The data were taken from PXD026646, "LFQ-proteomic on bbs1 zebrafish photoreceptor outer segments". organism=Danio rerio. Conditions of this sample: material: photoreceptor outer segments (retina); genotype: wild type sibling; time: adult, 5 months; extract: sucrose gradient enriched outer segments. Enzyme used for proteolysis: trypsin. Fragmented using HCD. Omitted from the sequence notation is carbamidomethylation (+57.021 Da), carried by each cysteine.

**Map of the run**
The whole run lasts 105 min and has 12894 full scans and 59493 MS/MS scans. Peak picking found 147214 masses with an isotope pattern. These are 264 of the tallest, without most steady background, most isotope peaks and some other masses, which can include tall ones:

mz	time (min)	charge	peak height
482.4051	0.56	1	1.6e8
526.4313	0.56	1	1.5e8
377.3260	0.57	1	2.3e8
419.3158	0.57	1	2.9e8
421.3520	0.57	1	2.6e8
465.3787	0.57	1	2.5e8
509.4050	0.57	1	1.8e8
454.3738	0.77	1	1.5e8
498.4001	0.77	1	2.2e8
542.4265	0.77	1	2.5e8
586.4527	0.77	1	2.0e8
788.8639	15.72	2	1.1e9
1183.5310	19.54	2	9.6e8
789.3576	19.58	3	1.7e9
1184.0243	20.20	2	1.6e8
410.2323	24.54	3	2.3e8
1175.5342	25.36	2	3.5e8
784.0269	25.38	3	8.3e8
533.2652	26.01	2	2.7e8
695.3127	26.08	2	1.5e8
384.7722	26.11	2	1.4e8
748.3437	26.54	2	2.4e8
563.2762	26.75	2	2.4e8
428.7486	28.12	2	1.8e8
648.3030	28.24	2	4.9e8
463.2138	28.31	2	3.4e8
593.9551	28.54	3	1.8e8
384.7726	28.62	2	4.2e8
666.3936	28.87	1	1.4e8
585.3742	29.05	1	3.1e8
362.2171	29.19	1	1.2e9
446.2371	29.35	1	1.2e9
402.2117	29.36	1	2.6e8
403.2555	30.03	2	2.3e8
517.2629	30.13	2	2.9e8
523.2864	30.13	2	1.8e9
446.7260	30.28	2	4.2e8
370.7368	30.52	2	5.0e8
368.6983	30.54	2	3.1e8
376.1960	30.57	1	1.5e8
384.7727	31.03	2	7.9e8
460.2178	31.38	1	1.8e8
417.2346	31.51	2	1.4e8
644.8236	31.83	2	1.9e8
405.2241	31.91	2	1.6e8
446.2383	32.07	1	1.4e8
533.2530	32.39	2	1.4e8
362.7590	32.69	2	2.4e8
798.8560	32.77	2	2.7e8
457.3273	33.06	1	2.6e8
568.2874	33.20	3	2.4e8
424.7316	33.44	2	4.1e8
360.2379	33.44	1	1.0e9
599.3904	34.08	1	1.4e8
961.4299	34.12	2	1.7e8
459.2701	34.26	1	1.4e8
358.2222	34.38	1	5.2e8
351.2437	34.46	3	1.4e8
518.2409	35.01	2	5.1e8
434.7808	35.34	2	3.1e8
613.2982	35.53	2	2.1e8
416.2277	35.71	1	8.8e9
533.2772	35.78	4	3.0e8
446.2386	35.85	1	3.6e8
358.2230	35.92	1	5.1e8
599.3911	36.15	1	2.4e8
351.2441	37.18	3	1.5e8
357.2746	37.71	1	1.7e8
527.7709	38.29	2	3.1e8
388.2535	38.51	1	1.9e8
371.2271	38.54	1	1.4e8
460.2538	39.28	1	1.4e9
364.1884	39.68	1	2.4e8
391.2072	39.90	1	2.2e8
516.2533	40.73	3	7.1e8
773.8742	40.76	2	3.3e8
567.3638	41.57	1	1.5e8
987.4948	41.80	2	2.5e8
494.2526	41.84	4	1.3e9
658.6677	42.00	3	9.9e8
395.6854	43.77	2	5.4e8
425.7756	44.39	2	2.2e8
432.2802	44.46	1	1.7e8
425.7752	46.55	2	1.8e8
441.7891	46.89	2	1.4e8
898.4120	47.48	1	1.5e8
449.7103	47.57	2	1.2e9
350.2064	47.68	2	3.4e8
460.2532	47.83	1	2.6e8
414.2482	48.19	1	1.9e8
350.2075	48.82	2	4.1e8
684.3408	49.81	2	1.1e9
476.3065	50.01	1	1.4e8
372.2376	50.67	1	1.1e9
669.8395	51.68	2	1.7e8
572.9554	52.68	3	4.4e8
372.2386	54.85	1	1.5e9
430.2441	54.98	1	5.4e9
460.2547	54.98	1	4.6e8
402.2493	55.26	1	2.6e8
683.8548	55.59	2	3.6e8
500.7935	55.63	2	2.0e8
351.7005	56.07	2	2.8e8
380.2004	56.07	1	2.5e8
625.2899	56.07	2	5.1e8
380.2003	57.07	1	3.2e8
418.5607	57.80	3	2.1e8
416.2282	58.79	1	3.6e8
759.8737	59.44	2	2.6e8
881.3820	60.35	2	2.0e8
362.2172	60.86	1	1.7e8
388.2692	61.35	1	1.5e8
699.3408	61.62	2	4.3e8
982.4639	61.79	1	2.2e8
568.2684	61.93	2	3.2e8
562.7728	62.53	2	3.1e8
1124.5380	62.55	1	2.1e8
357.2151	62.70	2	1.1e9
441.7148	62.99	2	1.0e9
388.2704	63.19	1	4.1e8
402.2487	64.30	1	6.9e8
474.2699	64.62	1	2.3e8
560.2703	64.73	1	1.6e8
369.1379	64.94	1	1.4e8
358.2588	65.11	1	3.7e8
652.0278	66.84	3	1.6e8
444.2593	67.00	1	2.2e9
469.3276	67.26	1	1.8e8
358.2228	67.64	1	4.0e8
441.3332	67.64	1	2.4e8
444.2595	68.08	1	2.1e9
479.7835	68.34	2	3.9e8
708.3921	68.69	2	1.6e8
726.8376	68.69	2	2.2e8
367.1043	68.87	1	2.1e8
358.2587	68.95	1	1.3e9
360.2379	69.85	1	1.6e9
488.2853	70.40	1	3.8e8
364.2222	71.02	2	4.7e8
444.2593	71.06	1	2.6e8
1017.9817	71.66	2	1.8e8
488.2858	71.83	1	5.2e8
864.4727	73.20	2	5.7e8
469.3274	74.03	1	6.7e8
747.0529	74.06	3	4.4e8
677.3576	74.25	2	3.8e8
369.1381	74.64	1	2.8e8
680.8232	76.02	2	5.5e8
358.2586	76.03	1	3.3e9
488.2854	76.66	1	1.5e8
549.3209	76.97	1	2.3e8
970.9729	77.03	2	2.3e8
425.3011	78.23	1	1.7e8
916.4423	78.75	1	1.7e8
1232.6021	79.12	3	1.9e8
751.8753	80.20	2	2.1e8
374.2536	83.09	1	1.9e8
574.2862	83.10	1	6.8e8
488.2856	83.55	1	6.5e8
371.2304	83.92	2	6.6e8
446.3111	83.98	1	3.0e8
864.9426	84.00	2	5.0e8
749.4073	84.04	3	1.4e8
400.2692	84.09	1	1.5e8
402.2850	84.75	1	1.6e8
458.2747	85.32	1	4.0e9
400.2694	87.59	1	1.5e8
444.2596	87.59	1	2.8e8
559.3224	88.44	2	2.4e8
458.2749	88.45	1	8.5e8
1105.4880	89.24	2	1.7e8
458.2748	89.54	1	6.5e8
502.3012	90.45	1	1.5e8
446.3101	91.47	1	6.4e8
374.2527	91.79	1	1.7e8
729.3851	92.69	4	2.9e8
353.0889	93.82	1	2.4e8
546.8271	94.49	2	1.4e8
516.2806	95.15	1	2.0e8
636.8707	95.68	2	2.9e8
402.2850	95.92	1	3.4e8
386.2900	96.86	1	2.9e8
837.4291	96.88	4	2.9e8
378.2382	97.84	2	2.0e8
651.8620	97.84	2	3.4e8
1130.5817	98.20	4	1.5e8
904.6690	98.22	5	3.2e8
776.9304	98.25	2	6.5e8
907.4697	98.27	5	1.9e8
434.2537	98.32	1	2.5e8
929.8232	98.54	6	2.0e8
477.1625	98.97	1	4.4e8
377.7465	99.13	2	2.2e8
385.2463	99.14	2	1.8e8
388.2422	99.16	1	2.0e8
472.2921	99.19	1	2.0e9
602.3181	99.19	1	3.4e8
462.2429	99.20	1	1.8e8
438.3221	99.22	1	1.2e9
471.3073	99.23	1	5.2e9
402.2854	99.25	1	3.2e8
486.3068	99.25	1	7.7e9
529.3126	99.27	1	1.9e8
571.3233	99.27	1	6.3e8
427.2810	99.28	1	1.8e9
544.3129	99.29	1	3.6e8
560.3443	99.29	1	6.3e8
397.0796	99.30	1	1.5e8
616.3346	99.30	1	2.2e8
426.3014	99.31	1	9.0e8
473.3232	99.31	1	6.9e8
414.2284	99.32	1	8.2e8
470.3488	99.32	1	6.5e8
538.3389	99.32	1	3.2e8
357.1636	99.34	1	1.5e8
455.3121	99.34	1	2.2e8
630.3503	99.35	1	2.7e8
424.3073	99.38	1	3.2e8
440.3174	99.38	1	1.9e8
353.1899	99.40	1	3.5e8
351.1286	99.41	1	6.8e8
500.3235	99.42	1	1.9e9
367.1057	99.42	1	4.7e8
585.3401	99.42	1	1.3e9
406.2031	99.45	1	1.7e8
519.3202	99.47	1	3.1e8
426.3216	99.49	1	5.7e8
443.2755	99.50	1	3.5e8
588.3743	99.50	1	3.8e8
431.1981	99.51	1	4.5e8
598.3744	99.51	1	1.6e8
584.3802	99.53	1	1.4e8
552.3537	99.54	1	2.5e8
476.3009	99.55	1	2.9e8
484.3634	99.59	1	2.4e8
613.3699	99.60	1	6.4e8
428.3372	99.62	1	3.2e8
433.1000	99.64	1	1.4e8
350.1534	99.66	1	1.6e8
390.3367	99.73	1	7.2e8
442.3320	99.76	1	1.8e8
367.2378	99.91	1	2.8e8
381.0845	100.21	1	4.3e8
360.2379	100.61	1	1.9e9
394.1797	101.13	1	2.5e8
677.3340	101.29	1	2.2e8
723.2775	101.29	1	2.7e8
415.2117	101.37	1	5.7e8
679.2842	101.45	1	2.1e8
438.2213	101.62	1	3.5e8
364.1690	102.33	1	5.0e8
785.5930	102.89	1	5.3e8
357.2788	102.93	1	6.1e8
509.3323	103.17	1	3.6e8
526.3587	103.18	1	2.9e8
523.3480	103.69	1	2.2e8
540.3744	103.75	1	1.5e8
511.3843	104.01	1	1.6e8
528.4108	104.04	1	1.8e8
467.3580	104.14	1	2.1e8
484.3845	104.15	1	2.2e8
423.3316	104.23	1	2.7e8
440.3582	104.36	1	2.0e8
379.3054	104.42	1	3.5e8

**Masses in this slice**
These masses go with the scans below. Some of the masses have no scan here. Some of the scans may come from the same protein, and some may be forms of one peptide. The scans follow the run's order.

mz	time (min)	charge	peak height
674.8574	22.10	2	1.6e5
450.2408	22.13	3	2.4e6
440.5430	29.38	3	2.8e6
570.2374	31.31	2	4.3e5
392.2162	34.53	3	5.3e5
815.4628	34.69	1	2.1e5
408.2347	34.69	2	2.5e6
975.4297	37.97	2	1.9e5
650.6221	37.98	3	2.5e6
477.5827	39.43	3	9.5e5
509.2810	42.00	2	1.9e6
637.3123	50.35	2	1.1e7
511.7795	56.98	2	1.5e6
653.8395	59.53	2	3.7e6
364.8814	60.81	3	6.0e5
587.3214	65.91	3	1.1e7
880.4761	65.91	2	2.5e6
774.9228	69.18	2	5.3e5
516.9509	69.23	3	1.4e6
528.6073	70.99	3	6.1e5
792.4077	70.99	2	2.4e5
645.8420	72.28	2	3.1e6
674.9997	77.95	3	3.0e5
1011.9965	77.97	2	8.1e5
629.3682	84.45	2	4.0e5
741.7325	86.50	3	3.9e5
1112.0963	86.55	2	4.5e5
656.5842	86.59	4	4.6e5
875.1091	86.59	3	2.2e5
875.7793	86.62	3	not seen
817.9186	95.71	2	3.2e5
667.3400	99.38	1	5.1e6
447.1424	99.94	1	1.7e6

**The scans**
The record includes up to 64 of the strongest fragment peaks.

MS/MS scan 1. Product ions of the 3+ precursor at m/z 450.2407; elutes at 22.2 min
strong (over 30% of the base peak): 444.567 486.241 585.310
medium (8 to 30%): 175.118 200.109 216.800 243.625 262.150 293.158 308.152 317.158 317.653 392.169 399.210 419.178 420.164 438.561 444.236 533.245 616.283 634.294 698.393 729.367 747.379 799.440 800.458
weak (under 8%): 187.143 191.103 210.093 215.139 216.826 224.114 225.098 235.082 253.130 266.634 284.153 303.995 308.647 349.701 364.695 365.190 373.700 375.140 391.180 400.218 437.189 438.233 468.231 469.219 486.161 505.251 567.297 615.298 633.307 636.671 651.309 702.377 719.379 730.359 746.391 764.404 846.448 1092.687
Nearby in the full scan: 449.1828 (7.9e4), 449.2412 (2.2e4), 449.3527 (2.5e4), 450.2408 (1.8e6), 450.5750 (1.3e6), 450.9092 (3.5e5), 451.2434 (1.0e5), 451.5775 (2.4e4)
Annotation:
- 175.118: y1 +R
- 262.150: y2 +S
- 399.210: y3 +H
- 200.109: y3++
- 486.241: y4 +S
- 243.625: y4++
- 585.310: y5 +V
- 293.158: y5++
- 698.393: y6 +L
- 349.701: y6++
- 799.440: y7 +T
- 437.189: b4
- 764.404: b7 +ITL
- 191.103: y3-H2O++
- 468.231: y4-H2O
- 469.219: y4-NH3
- 567.297: y5-H2O
- 284.153: y5-H2O++
- 419.178: b4-H2O
- 420.164: b4-NH3
- 210.093: b4-H2O++
- 533.245: b5-NH3
- 266.634: b5-H2O++
- 633.307: b6-H2O
- 634.294: b6-NH3
- 317.158: b6-H2O++
- 317.653: b6-NH3++
- 746.391: b7-H2O
- 747.379: b7-NH3
- 373.700: b7-H2O++
- 846.448: b8-NH3
- 444.236: parent-H2O+++
- 444.567: parent-NH3+++
- 187.143: int(IT-CO)
- 215.139: int(IT)
- 225.098: int(SH)
- 365.190: int(NHI)
What it could be:
1) QGNHITLVSHSR	confident, 99%
Source protein: Pyruvate dehydrogenase E1 component subunit beta (pdhb, Q7T368)

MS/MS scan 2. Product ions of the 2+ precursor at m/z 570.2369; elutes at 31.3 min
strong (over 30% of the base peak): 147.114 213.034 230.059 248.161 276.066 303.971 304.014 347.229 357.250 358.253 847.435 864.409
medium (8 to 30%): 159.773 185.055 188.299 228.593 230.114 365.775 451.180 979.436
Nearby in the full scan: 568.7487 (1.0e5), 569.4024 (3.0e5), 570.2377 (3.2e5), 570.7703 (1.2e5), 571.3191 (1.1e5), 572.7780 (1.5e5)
Annotation:
- 147.114: y1 +K
- 248.161: y2 +T
- 347.229: y3 +V
- 864.409: y7
- 979.436: y8 +D
- 276.066: b2 +CD
What it could be:
1) CDSDEWVTK	confident, 99%
Source protein: Retinoschisin 1a (rs1a, Q6DH01)

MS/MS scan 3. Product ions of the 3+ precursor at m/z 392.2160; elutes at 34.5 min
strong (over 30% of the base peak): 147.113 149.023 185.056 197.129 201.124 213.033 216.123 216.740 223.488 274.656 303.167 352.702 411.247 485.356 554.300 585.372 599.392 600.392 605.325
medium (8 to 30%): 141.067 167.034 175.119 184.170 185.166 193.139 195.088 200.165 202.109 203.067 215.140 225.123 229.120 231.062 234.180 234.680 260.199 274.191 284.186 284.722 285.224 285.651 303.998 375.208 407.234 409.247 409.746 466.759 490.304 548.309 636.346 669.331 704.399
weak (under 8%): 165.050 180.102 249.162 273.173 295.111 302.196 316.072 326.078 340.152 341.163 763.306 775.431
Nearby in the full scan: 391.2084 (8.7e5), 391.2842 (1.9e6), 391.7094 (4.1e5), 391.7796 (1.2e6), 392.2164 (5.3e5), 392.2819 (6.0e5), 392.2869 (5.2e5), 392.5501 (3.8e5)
Annotation:
- 175.119: y1 +R
- 274.191: y2 +V
- 411.247: y3 +H
- 548.309: y4 +H
- 274.656: y4++
- 605.325: y5 +G
- 303.167: y5++
- 704.399: y6 +V
- 352.702: y6++
- 409.247: y7++ +L
- 466.759: y8++ +D
- 225.123: b2-H2O
- 340.152: b3-H2O
- 215.140: a2
What it could be:
1) ELDLVGHHVR	confident, 99%
Source protein: Nucleobindin-1 (nucb1, A0A8M2BBG2)

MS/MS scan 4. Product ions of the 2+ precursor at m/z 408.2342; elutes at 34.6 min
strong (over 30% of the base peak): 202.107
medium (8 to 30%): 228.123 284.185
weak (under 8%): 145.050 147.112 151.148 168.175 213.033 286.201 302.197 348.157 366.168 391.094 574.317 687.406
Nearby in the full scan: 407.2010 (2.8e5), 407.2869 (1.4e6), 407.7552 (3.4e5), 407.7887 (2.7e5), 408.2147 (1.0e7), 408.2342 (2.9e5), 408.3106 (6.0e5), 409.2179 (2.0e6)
Annotation:
- 147.112: y1 +K
- 574.317: y5
- 687.406: y6 +L
What it could be:
1) GALENALK	probable, 90%
Source protein: Prominin 1 b isoform X8 (prom1b, A0A8M2BI60)

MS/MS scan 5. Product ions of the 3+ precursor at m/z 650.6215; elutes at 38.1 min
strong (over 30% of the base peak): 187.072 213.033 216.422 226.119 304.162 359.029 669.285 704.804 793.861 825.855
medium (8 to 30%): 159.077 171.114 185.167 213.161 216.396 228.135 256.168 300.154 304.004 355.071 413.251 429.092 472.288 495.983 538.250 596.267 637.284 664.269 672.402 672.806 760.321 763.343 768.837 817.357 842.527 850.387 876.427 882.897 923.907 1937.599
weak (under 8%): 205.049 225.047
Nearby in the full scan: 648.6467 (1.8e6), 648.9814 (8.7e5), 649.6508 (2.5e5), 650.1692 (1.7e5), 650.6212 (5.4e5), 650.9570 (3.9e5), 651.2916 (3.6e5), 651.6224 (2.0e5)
Annotation:
- 304.162: y2 +ER
- 538.250: y8++
- 669.285: y10++ +M[Oxidation]D
- 704.804: y11++ +A
- 768.837: y12++ +Q
- 825.855: y13++ +N
- 187.072: b2 +DA
- 300.154: b3 +L
- 760.321: b7
- 637.284: y10-CH4SO++
- 672.806: y11-CH4SO++
- 817.357: y13-NH3++
- 596.267: b6-NH3
- 159.077: a2
What it could be:
1) DALNQAM[Oxidation]DEELERDER	confident, 99%
Source protein: Pyruvate dehydrogenase E1 component subunit beta (pdhb, Q7T368)

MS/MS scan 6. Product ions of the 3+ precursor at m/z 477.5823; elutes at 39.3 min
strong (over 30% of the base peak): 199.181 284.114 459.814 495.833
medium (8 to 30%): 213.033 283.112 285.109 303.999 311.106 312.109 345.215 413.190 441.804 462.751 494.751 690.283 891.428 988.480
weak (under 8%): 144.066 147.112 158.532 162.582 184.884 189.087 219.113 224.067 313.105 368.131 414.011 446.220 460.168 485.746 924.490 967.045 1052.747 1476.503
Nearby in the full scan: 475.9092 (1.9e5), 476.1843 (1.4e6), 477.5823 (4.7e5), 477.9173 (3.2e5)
Annotation:
- 147.112: y1 +K
- 345.215: y3 +PT
- 891.428: y7
- 446.220: y7++
- 988.480: y8 +P
- 494.751: y8++
- 924.490: y8-CH4SO
- 462.751: y8-CH4SO++
- 485.746: y8-H2O++
- 199.181: a2
What it could be:
1) IIDTPYM[Oxidation]VHPTK	probable, 90%
Source protein: Prominin 1 b isoform X8 (prom1b, A0A8M2BI60)

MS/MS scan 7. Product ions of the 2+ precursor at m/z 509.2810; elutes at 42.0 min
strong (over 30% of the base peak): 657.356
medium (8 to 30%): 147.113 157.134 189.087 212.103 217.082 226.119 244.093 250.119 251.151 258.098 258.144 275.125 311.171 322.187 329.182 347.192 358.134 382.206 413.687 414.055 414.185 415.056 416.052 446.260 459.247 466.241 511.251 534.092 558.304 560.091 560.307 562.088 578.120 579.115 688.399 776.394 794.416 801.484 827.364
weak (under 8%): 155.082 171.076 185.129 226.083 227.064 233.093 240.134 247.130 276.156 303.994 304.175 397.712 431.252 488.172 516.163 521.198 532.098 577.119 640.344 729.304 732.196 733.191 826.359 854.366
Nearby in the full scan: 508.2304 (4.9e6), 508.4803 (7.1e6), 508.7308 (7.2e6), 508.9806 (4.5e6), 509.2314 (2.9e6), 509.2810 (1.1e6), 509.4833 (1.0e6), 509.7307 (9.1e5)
Annotation:
- 147.113: y1 +K
- 688.399: y6
- 801.484: y7 +L
- 217.082: b2 +TD
- 258.144: y2-NH3
- 189.087: a2
What it could be:
1) TDLSNIVQK	probable, 90%
Source protein: Prominin 1 b isoform X8 (prom1b, A0A8M2BI60)

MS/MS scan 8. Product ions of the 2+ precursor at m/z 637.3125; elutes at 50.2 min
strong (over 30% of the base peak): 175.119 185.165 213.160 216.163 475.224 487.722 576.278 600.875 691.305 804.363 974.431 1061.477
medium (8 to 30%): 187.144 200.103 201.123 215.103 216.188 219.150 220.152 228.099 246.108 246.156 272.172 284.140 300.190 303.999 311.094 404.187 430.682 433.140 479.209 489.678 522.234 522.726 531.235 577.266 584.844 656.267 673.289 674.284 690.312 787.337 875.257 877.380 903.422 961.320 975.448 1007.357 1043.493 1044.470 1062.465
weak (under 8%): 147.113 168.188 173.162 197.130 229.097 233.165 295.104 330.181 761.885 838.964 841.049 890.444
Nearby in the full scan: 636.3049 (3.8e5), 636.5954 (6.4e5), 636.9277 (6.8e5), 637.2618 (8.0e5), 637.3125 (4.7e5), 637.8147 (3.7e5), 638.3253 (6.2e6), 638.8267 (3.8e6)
Annotation:
- 175.119: y1 +R
- 246.156: y2 +A
- 577.266: y5 +SED
- 691.305: y6 +N
- 877.380: y7 +W
- 974.431: y8 +P
- 487.722: y8++
- 1061.477: y9 +S
- 531.235: y9++
- 213.160: b2 +VL
- 300.190: b3 +S
- 673.289: y6-H2O
- 674.284: y6-NH3
- 430.682: y7-NH3++
- 479.209: y8-NH3++
- 522.234: y9-H2O++
- 522.726: y9-NH3++
- 185.165: a2
What it could be:
1) VLSPWNSEDAR	confident, 99%
Source protein: Pyruvate dehydrogenase E1 component subunit beta (pdhb, Q7T368)

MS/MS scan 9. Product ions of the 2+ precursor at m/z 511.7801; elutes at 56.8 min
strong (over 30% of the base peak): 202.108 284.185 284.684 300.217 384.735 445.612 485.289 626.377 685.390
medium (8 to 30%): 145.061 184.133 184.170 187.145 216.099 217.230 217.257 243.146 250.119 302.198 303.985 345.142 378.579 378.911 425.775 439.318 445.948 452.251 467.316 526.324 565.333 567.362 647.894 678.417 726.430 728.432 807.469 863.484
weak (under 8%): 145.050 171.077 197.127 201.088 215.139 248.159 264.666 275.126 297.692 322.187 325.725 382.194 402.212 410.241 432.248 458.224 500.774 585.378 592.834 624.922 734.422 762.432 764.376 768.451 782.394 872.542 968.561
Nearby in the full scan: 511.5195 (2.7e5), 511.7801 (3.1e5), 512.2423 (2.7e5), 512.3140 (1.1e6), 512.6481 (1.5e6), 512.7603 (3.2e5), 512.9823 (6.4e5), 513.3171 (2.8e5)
Annotation:
- 248.159: y2 +TK
- 452.251: y4 +GF
- 565.333: y5 +I
- 678.417: y6 +I
- 807.469: y7 +E
- 145.061: b2 +SG
- 216.099: b3 +A
- 345.142: b4 +E
- 458.224: b5 +I
What it could be:
1) SGAEIIGFTK	probable, 90%
Source protein: Prominin 1 b isoform X8 (prom1b, A0A8M2BI60)

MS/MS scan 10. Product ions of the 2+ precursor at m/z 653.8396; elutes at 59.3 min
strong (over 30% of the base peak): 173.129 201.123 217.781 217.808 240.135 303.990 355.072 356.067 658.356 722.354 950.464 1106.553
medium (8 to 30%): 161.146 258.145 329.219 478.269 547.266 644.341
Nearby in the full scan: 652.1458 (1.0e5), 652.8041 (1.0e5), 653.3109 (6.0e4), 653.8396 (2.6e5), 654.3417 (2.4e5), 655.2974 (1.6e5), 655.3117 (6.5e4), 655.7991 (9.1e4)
Annotation:
- 478.269: y4
- 722.354: y6 +PM[Oxidation]
- 950.464: y8 +DI
- 1106.553: y10 +GV
- 201.123: b2 +VT
- 258.145: b3 +G
- 658.356: y6-CH4SO
- 240.135: b3-H2O
- 173.129: a2
What it could be:
1) VTGVDIPM[Oxidation]PYAK	probable, 90%
Source protein: Pyruvate dehydrogenase E1 component subunit beta (pdhb, Q7T368)

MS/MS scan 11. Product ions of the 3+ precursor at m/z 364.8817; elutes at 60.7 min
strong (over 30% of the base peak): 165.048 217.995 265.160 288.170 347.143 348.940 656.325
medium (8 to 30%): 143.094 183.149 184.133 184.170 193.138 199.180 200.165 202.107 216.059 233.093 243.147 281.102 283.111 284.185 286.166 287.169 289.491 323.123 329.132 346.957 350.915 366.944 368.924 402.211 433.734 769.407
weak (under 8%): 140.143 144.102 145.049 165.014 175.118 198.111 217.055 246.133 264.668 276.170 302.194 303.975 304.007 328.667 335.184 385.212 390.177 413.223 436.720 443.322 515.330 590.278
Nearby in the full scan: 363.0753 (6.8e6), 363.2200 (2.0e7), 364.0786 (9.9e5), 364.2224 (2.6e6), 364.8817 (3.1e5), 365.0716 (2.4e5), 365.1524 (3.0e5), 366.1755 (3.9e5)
Annotation:
- 175.118: y1 +R
- 276.170: y2 +T
- 413.223: y3 +H
- 656.325: y5 +GW
- 328.667: y5++
- 769.407: y6 +L
- 385.212: y6++
- 433.734: y7++ +P
- 289.491: y7+++
- 198.111: y3-H2O++
- 199.180: a2
What it could be:
1) ILPLGWHTR	confident, 99%
Source protein: Retinoschisin 1a (rs1a, Q6DH01)

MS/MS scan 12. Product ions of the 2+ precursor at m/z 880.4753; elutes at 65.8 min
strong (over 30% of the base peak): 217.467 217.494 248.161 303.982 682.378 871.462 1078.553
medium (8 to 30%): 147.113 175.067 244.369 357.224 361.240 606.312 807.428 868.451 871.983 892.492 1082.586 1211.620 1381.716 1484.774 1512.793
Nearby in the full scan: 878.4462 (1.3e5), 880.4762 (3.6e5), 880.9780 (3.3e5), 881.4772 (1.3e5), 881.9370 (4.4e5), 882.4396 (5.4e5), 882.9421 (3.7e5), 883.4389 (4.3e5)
Annotation:
- 147.113: y1 +K
- 248.161: y2 +T
- 361.240: y3 +I
- 892.492: y8
- 1078.553: y10 +AD
- 357.224: b3 +SIR
- 682.378: b6 +PLD
- 868.451: b8 +AD
- 1082.586: b10 +TI
- 1211.620: b11 +E
- 606.312: b11++
- 1512.793: b14 +TSI
- 807.428: b15++ +T
- 1381.716: b13-H2O
- 871.462: parent-H2O++
What it could be:
1) SIRPLDADTIETSITK	confident, 99%
Source protein: Pyruvate dehydrogenase E1 component subunit beta (pdhb, Q7T368)

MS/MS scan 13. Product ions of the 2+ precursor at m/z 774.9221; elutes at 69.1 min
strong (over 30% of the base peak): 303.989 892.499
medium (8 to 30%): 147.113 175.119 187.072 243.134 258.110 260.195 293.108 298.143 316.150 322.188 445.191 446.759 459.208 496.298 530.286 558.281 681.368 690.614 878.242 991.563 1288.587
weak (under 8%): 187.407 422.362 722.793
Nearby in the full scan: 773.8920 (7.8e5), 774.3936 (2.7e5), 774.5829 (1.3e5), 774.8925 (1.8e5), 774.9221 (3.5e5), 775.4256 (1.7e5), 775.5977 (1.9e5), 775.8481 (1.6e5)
Annotation:
- 175.119: y1 +R
- 496.298: y4 +HAL
- 892.499: y8
- 991.563: y9 +V
- 243.134: b2 +LE
- 459.208: b4 +SE
- 558.281: b5 +V
- 316.150: int(SEV)
- 322.188: int(HAL)
- 445.191: int(ESEV)
What it could be:
1) LESEVVPALDHALR	probable, 90%
Source protein: Prominin 1 b isoform X8 (prom1b, A0A8M2BI60)

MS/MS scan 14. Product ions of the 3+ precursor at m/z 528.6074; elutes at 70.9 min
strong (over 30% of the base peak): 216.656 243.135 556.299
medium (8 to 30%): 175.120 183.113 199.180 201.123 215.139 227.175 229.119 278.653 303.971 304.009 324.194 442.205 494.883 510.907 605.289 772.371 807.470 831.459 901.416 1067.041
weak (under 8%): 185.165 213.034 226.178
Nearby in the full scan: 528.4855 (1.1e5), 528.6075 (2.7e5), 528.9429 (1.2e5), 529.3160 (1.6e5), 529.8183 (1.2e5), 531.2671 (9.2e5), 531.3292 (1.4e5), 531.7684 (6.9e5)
Annotation:
- 175.120: y1 +R
- 556.299: y4 +PHF
- 278.653: y4++
- 772.371: y6 +TD
- 901.416: y7 +E
- 229.119: b2 +EV
- 442.205: y7-H2O++
- 324.194: b3-H2O
- 201.123: a2
What it could be:
1) EVIEVLETDPHFR	probable, 90%
Source protein: Nucleobindin-1 (nucb1, A0A8M2BBG2)

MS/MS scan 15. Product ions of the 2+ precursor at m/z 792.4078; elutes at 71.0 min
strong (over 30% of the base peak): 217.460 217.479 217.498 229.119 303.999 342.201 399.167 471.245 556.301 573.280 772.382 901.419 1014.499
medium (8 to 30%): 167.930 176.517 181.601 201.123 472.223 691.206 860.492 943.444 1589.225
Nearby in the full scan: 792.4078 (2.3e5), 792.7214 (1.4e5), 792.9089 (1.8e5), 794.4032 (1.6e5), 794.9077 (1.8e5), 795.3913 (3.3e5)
Same neutral mass as scan 14, in a different charge state and at about the same time. The peaks in common include scan 14's b2, y4, y6 and y7.
Annotation:
- 556.301: y4
- 772.382: y6 +TD
- 901.419: y7 +E
- 1014.499: y8 +L
- 229.119: b2 +EV
- 342.201: b3 +I
- 471.245: b4 +E
- 201.123: a2
What it could be:
1) EVIEVLETDPHFR	confident, 99%
Source protein: Nucleobindin-1 (nucb1, A0A8M2BBG2)

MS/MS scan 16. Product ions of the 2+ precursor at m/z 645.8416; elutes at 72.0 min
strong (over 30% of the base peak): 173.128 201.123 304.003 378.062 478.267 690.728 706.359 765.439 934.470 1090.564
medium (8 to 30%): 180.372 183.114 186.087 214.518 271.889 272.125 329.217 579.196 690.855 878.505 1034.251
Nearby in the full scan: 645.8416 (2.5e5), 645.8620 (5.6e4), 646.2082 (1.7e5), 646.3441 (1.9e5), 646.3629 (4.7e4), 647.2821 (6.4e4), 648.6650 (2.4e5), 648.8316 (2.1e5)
Against scan 10, the neutral mass is about 16.00 Da lighter. Recurring here: that scan's b2 and y4. Shifted by that mass: that scan's y6 to 706.359, y8 to 934.470, y10 to 1090.564.
Annotation:
- 478.267: y4
- 706.359: y6 +PM
- 934.470: y8 +DI
- 1090.564: y10 +GV
- 201.123: b2 +VT
- 183.114: b2-H2O
- 173.128: a2
- 272.125: int(GVD)
What it could be:
1) VTGVDIPMPYAK	probable, 90%
Source protein: Pyruvate dehydrogenase E1 component subunit beta (pdhb, Q7T368)

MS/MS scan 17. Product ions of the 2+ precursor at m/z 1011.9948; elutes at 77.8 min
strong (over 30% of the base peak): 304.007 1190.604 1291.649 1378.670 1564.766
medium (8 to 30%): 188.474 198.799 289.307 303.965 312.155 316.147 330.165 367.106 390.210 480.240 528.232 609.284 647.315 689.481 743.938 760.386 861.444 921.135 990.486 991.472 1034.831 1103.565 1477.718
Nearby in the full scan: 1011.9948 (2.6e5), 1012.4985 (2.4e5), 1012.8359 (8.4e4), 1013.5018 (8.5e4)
Annotation:
- 390.210: y4
- 647.315: y6 +QE
- 760.386: y7 +L
- 861.444: y8 +T
- 990.486: y9 +E
- 1103.565: y10 +L
- 1190.604: y11 +S
- 1291.649: y12 +T
- 1378.670: y13 +S
- 1564.766: y15 +SV
- 330.165: b3 +ESL
- 312.155: b3-H2O
- 528.232: b5-H2O
What it could be:
1) ESLESVSTSLETLQEGTGR	confident, 99%
Source protein: Prominin 1 b isoform X8 (prom1b, A0A8M2BI60)

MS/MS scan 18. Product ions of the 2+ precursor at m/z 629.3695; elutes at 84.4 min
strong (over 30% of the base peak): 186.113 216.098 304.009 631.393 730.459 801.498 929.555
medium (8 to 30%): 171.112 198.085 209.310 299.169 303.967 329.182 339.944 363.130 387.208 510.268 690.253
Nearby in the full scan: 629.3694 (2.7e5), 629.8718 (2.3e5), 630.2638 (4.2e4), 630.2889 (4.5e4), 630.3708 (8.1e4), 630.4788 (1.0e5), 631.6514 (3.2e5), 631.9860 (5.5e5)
Annotation:
- 631.393: y5
- 730.459: y6 +V
- 801.498: y7 +A
- 929.555: y8 +Q
- 216.098: b3 +SAG
- 329.182: b4 +L
- 198.085: b3-H2O
- 510.268: b6-H2O
- 171.112: int(GL)
- 299.169: int(GLQ)
What it could be:
1) SAGLQAVPIVFR	probable, 90%
Source protein: Pyruvate dehydrogenase E1 component subunit beta (pdhb, Q7T368)

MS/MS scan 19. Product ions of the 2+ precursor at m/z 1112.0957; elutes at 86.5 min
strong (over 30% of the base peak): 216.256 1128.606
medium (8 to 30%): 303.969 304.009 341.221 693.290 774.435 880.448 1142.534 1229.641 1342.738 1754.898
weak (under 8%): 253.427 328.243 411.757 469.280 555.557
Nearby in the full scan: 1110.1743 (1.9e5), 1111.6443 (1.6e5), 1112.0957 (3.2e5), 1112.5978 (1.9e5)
Annotation:
- 774.435: y7
- 1128.606: y10 +PAW
- 1229.641: y11 +T
- 1342.738: y12 +L
- 341.221: b3 +VLQ
- 469.280: b5 +AG
- 880.448: b9
What it could be:
1) VLQAGPENALTPAWGQEVTLK isolated at M+1	probable, 90%
Source protein: peptidylprolyl isomerase (fkbp16, A0AB13AB38)

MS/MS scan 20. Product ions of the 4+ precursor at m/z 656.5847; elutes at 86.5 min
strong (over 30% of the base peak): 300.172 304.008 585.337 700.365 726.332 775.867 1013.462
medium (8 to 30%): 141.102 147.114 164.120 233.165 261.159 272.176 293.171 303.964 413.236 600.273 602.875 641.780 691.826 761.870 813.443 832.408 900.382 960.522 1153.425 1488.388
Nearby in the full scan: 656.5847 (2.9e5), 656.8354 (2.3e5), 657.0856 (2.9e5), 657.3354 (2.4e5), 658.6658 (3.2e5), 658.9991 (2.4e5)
Annotation:
- 147.114: y1 +K
- 585.337: y5
- 293.171: y5++
- 700.365: y6 +D
- 813.443: y7 +L
- 960.522: y8 +F
- 726.332: b13++
- 775.867: b14++ +V
- 832.408: b15++ +L
- 233.165: int(LF-CO)
- 261.159: int(LF)
What it could be:
1) LGHFDEALHTSQDVLFLDPQNVK	probable, 90%
Source protein: peptidylprolyl isomerase (fkbp16, A0AB13AB38)

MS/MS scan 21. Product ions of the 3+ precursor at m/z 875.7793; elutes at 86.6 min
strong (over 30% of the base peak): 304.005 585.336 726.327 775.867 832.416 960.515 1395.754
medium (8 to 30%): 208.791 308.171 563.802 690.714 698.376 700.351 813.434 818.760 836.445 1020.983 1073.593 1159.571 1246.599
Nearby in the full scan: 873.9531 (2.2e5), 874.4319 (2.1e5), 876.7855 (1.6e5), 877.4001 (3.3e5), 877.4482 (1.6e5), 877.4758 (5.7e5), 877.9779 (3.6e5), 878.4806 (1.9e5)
Annotation:
- 585.336: y5
- 700.351: y6 +D
- 813.434: y7 +L
- 960.515: y8 +F
- 1073.593: y9 +L
- 308.171: b3 +LGH
- 726.327: b13++
- 775.867: b14++ +V
- 832.416: b15++ +L
- 1246.599: y22-H2O++
What it could be:
1) LGHFDEALHTSQDVLFLDPQNVK isolated at M+2	probable, 90%
Source protein: peptidylprolyl isomerase (fkbp16, A0AB13AB38)

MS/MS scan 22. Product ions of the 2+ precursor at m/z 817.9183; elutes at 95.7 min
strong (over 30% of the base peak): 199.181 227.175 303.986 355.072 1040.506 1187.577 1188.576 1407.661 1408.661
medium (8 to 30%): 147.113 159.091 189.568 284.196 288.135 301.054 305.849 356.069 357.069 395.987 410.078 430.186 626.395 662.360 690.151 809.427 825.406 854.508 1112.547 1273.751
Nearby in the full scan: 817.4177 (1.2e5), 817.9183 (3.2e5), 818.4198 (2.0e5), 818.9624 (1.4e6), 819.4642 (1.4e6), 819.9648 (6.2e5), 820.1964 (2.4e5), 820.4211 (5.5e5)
Annotation:
- 147.113: y1 +K
- 662.360: y5
- 825.406: y6 +Y
- 1040.506: y8 +SQ
- 1187.577: y9 +F
- 1407.661: y11 +GY
- 227.175: b2 +II
- 284.196: b3 +G
- 809.427: b7
- 199.181: a2
- 159.091: imm(W)
- 1188.576: y9 isotope
- 1408.661: y11 isotope
What it could be:
1) IIGYFSQYTEWVK isolated at M+1	confident, 99%
Source protein: Prominin 1 b isoform X8 (prom1b, A0A8M2BI60)

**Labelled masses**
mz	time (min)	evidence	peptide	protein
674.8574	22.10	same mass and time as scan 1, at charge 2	QGNHITLVSHSR	pdhb
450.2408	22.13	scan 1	QGNHITLVSHSR	pdhb
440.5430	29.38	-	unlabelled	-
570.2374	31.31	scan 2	CDSDEWVTK	rs1a
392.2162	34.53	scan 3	ELDLVGHHVR	nucb1
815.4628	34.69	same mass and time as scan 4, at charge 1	GALENALK	prom1b
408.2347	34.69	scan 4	GALENALK	prom1b
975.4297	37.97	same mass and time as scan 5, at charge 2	DALNQAM[Oxidation]DEELERDER	pdhb
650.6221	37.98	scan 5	DALNQAM[Oxidation]DEELERDER	pdhb
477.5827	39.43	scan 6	IIDTPYM[Oxidation]VHPTK	prom1b
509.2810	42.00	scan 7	TDLSNIVQK	prom1b
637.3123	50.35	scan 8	VLSPWNSEDAR	pdhb
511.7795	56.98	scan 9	SGAEIIGFTK	prom1b
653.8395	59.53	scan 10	VTGVDIPM[Oxidation]PYAK	pdhb
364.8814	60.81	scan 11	ILPLGWHTR	rs1a
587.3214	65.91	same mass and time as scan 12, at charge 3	SIRPLDADTIETSITK	pdhb
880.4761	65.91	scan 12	SIRPLDADTIETSITK	pdhb
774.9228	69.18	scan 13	LESEVVPALDHALR	prom1b
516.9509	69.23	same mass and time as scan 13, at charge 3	LESEVVPALDHALR	prom1b
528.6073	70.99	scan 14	EVIEVLETDPHFR	nucb1
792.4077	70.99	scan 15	EVIEVLETDPHFR	nucb1
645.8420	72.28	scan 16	VTGVDIPMPYAK	pdhb
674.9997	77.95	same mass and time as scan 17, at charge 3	ESLESVSTSLETLQEGTGR	prom1b
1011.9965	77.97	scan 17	ESLESVSTSLETLQEGTGR	prom1b
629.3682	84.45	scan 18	SAGLQAVPIVFR	pdhb
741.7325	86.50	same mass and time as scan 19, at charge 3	VLQAGPENALTPAWGQEVTLK isolated at M+1	fkbp16
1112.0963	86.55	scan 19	VLQAGPENALTPAWGQEVTLK isolated at M+1	fkbp16
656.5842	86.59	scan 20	LGHFDEALHTSQDVLFLDPQNVK	fkbp16
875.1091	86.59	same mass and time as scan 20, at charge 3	LGHFDEALHTSQDVLFLDPQNVK	fkbp16
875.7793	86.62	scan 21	LGHFDEALHTSQDVLFLDPQNVK isolated at M+2	fkbp16
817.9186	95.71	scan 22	IIGYFSQYTEWVK isolated at M+1	prom1b
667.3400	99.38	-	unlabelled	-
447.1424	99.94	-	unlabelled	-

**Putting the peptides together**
- Scans 1, 5, 8, 10, 12, 16 and 18: 6 peptides of Pyruvate dehydrogenase E1 component subunit beta (pdhb, Q7T368). These scans cover residues 37-52, 134-145, 174-184, 233-244, 270-285 and 325-336 of its 359 residues.
- Scans 2 and 11: 2 peptides of Retinoschisin 1a (rs1a, Q6DH01). These scans cover residues 148-156 and 207-215 of its 230 residues.
- Scans 3, 14 and 15: 2 peptides of Nucleobindin-1 (nucb1, A0A8M2BBG2). These scans cover residues 50-62 and 81-90 of its 455 residues.
- Scans 4, 6, 7, 9, 13, 17 and 22: 7 peptides of Prominin 1 b isoform X8 (prom1b, A0A8M2BI60). These scans cover residues 259-272, 290-308, 373-381, 414-423, 552-563, 690-697 and 778-790 of its 867 residues.
- Scans 19, 20 and 21: 2 peptides of peptidylprolyl isomerase (fkbp16, A0AB13AB38). These scans cover residues 193-213 and 374-396 of its 504 residues.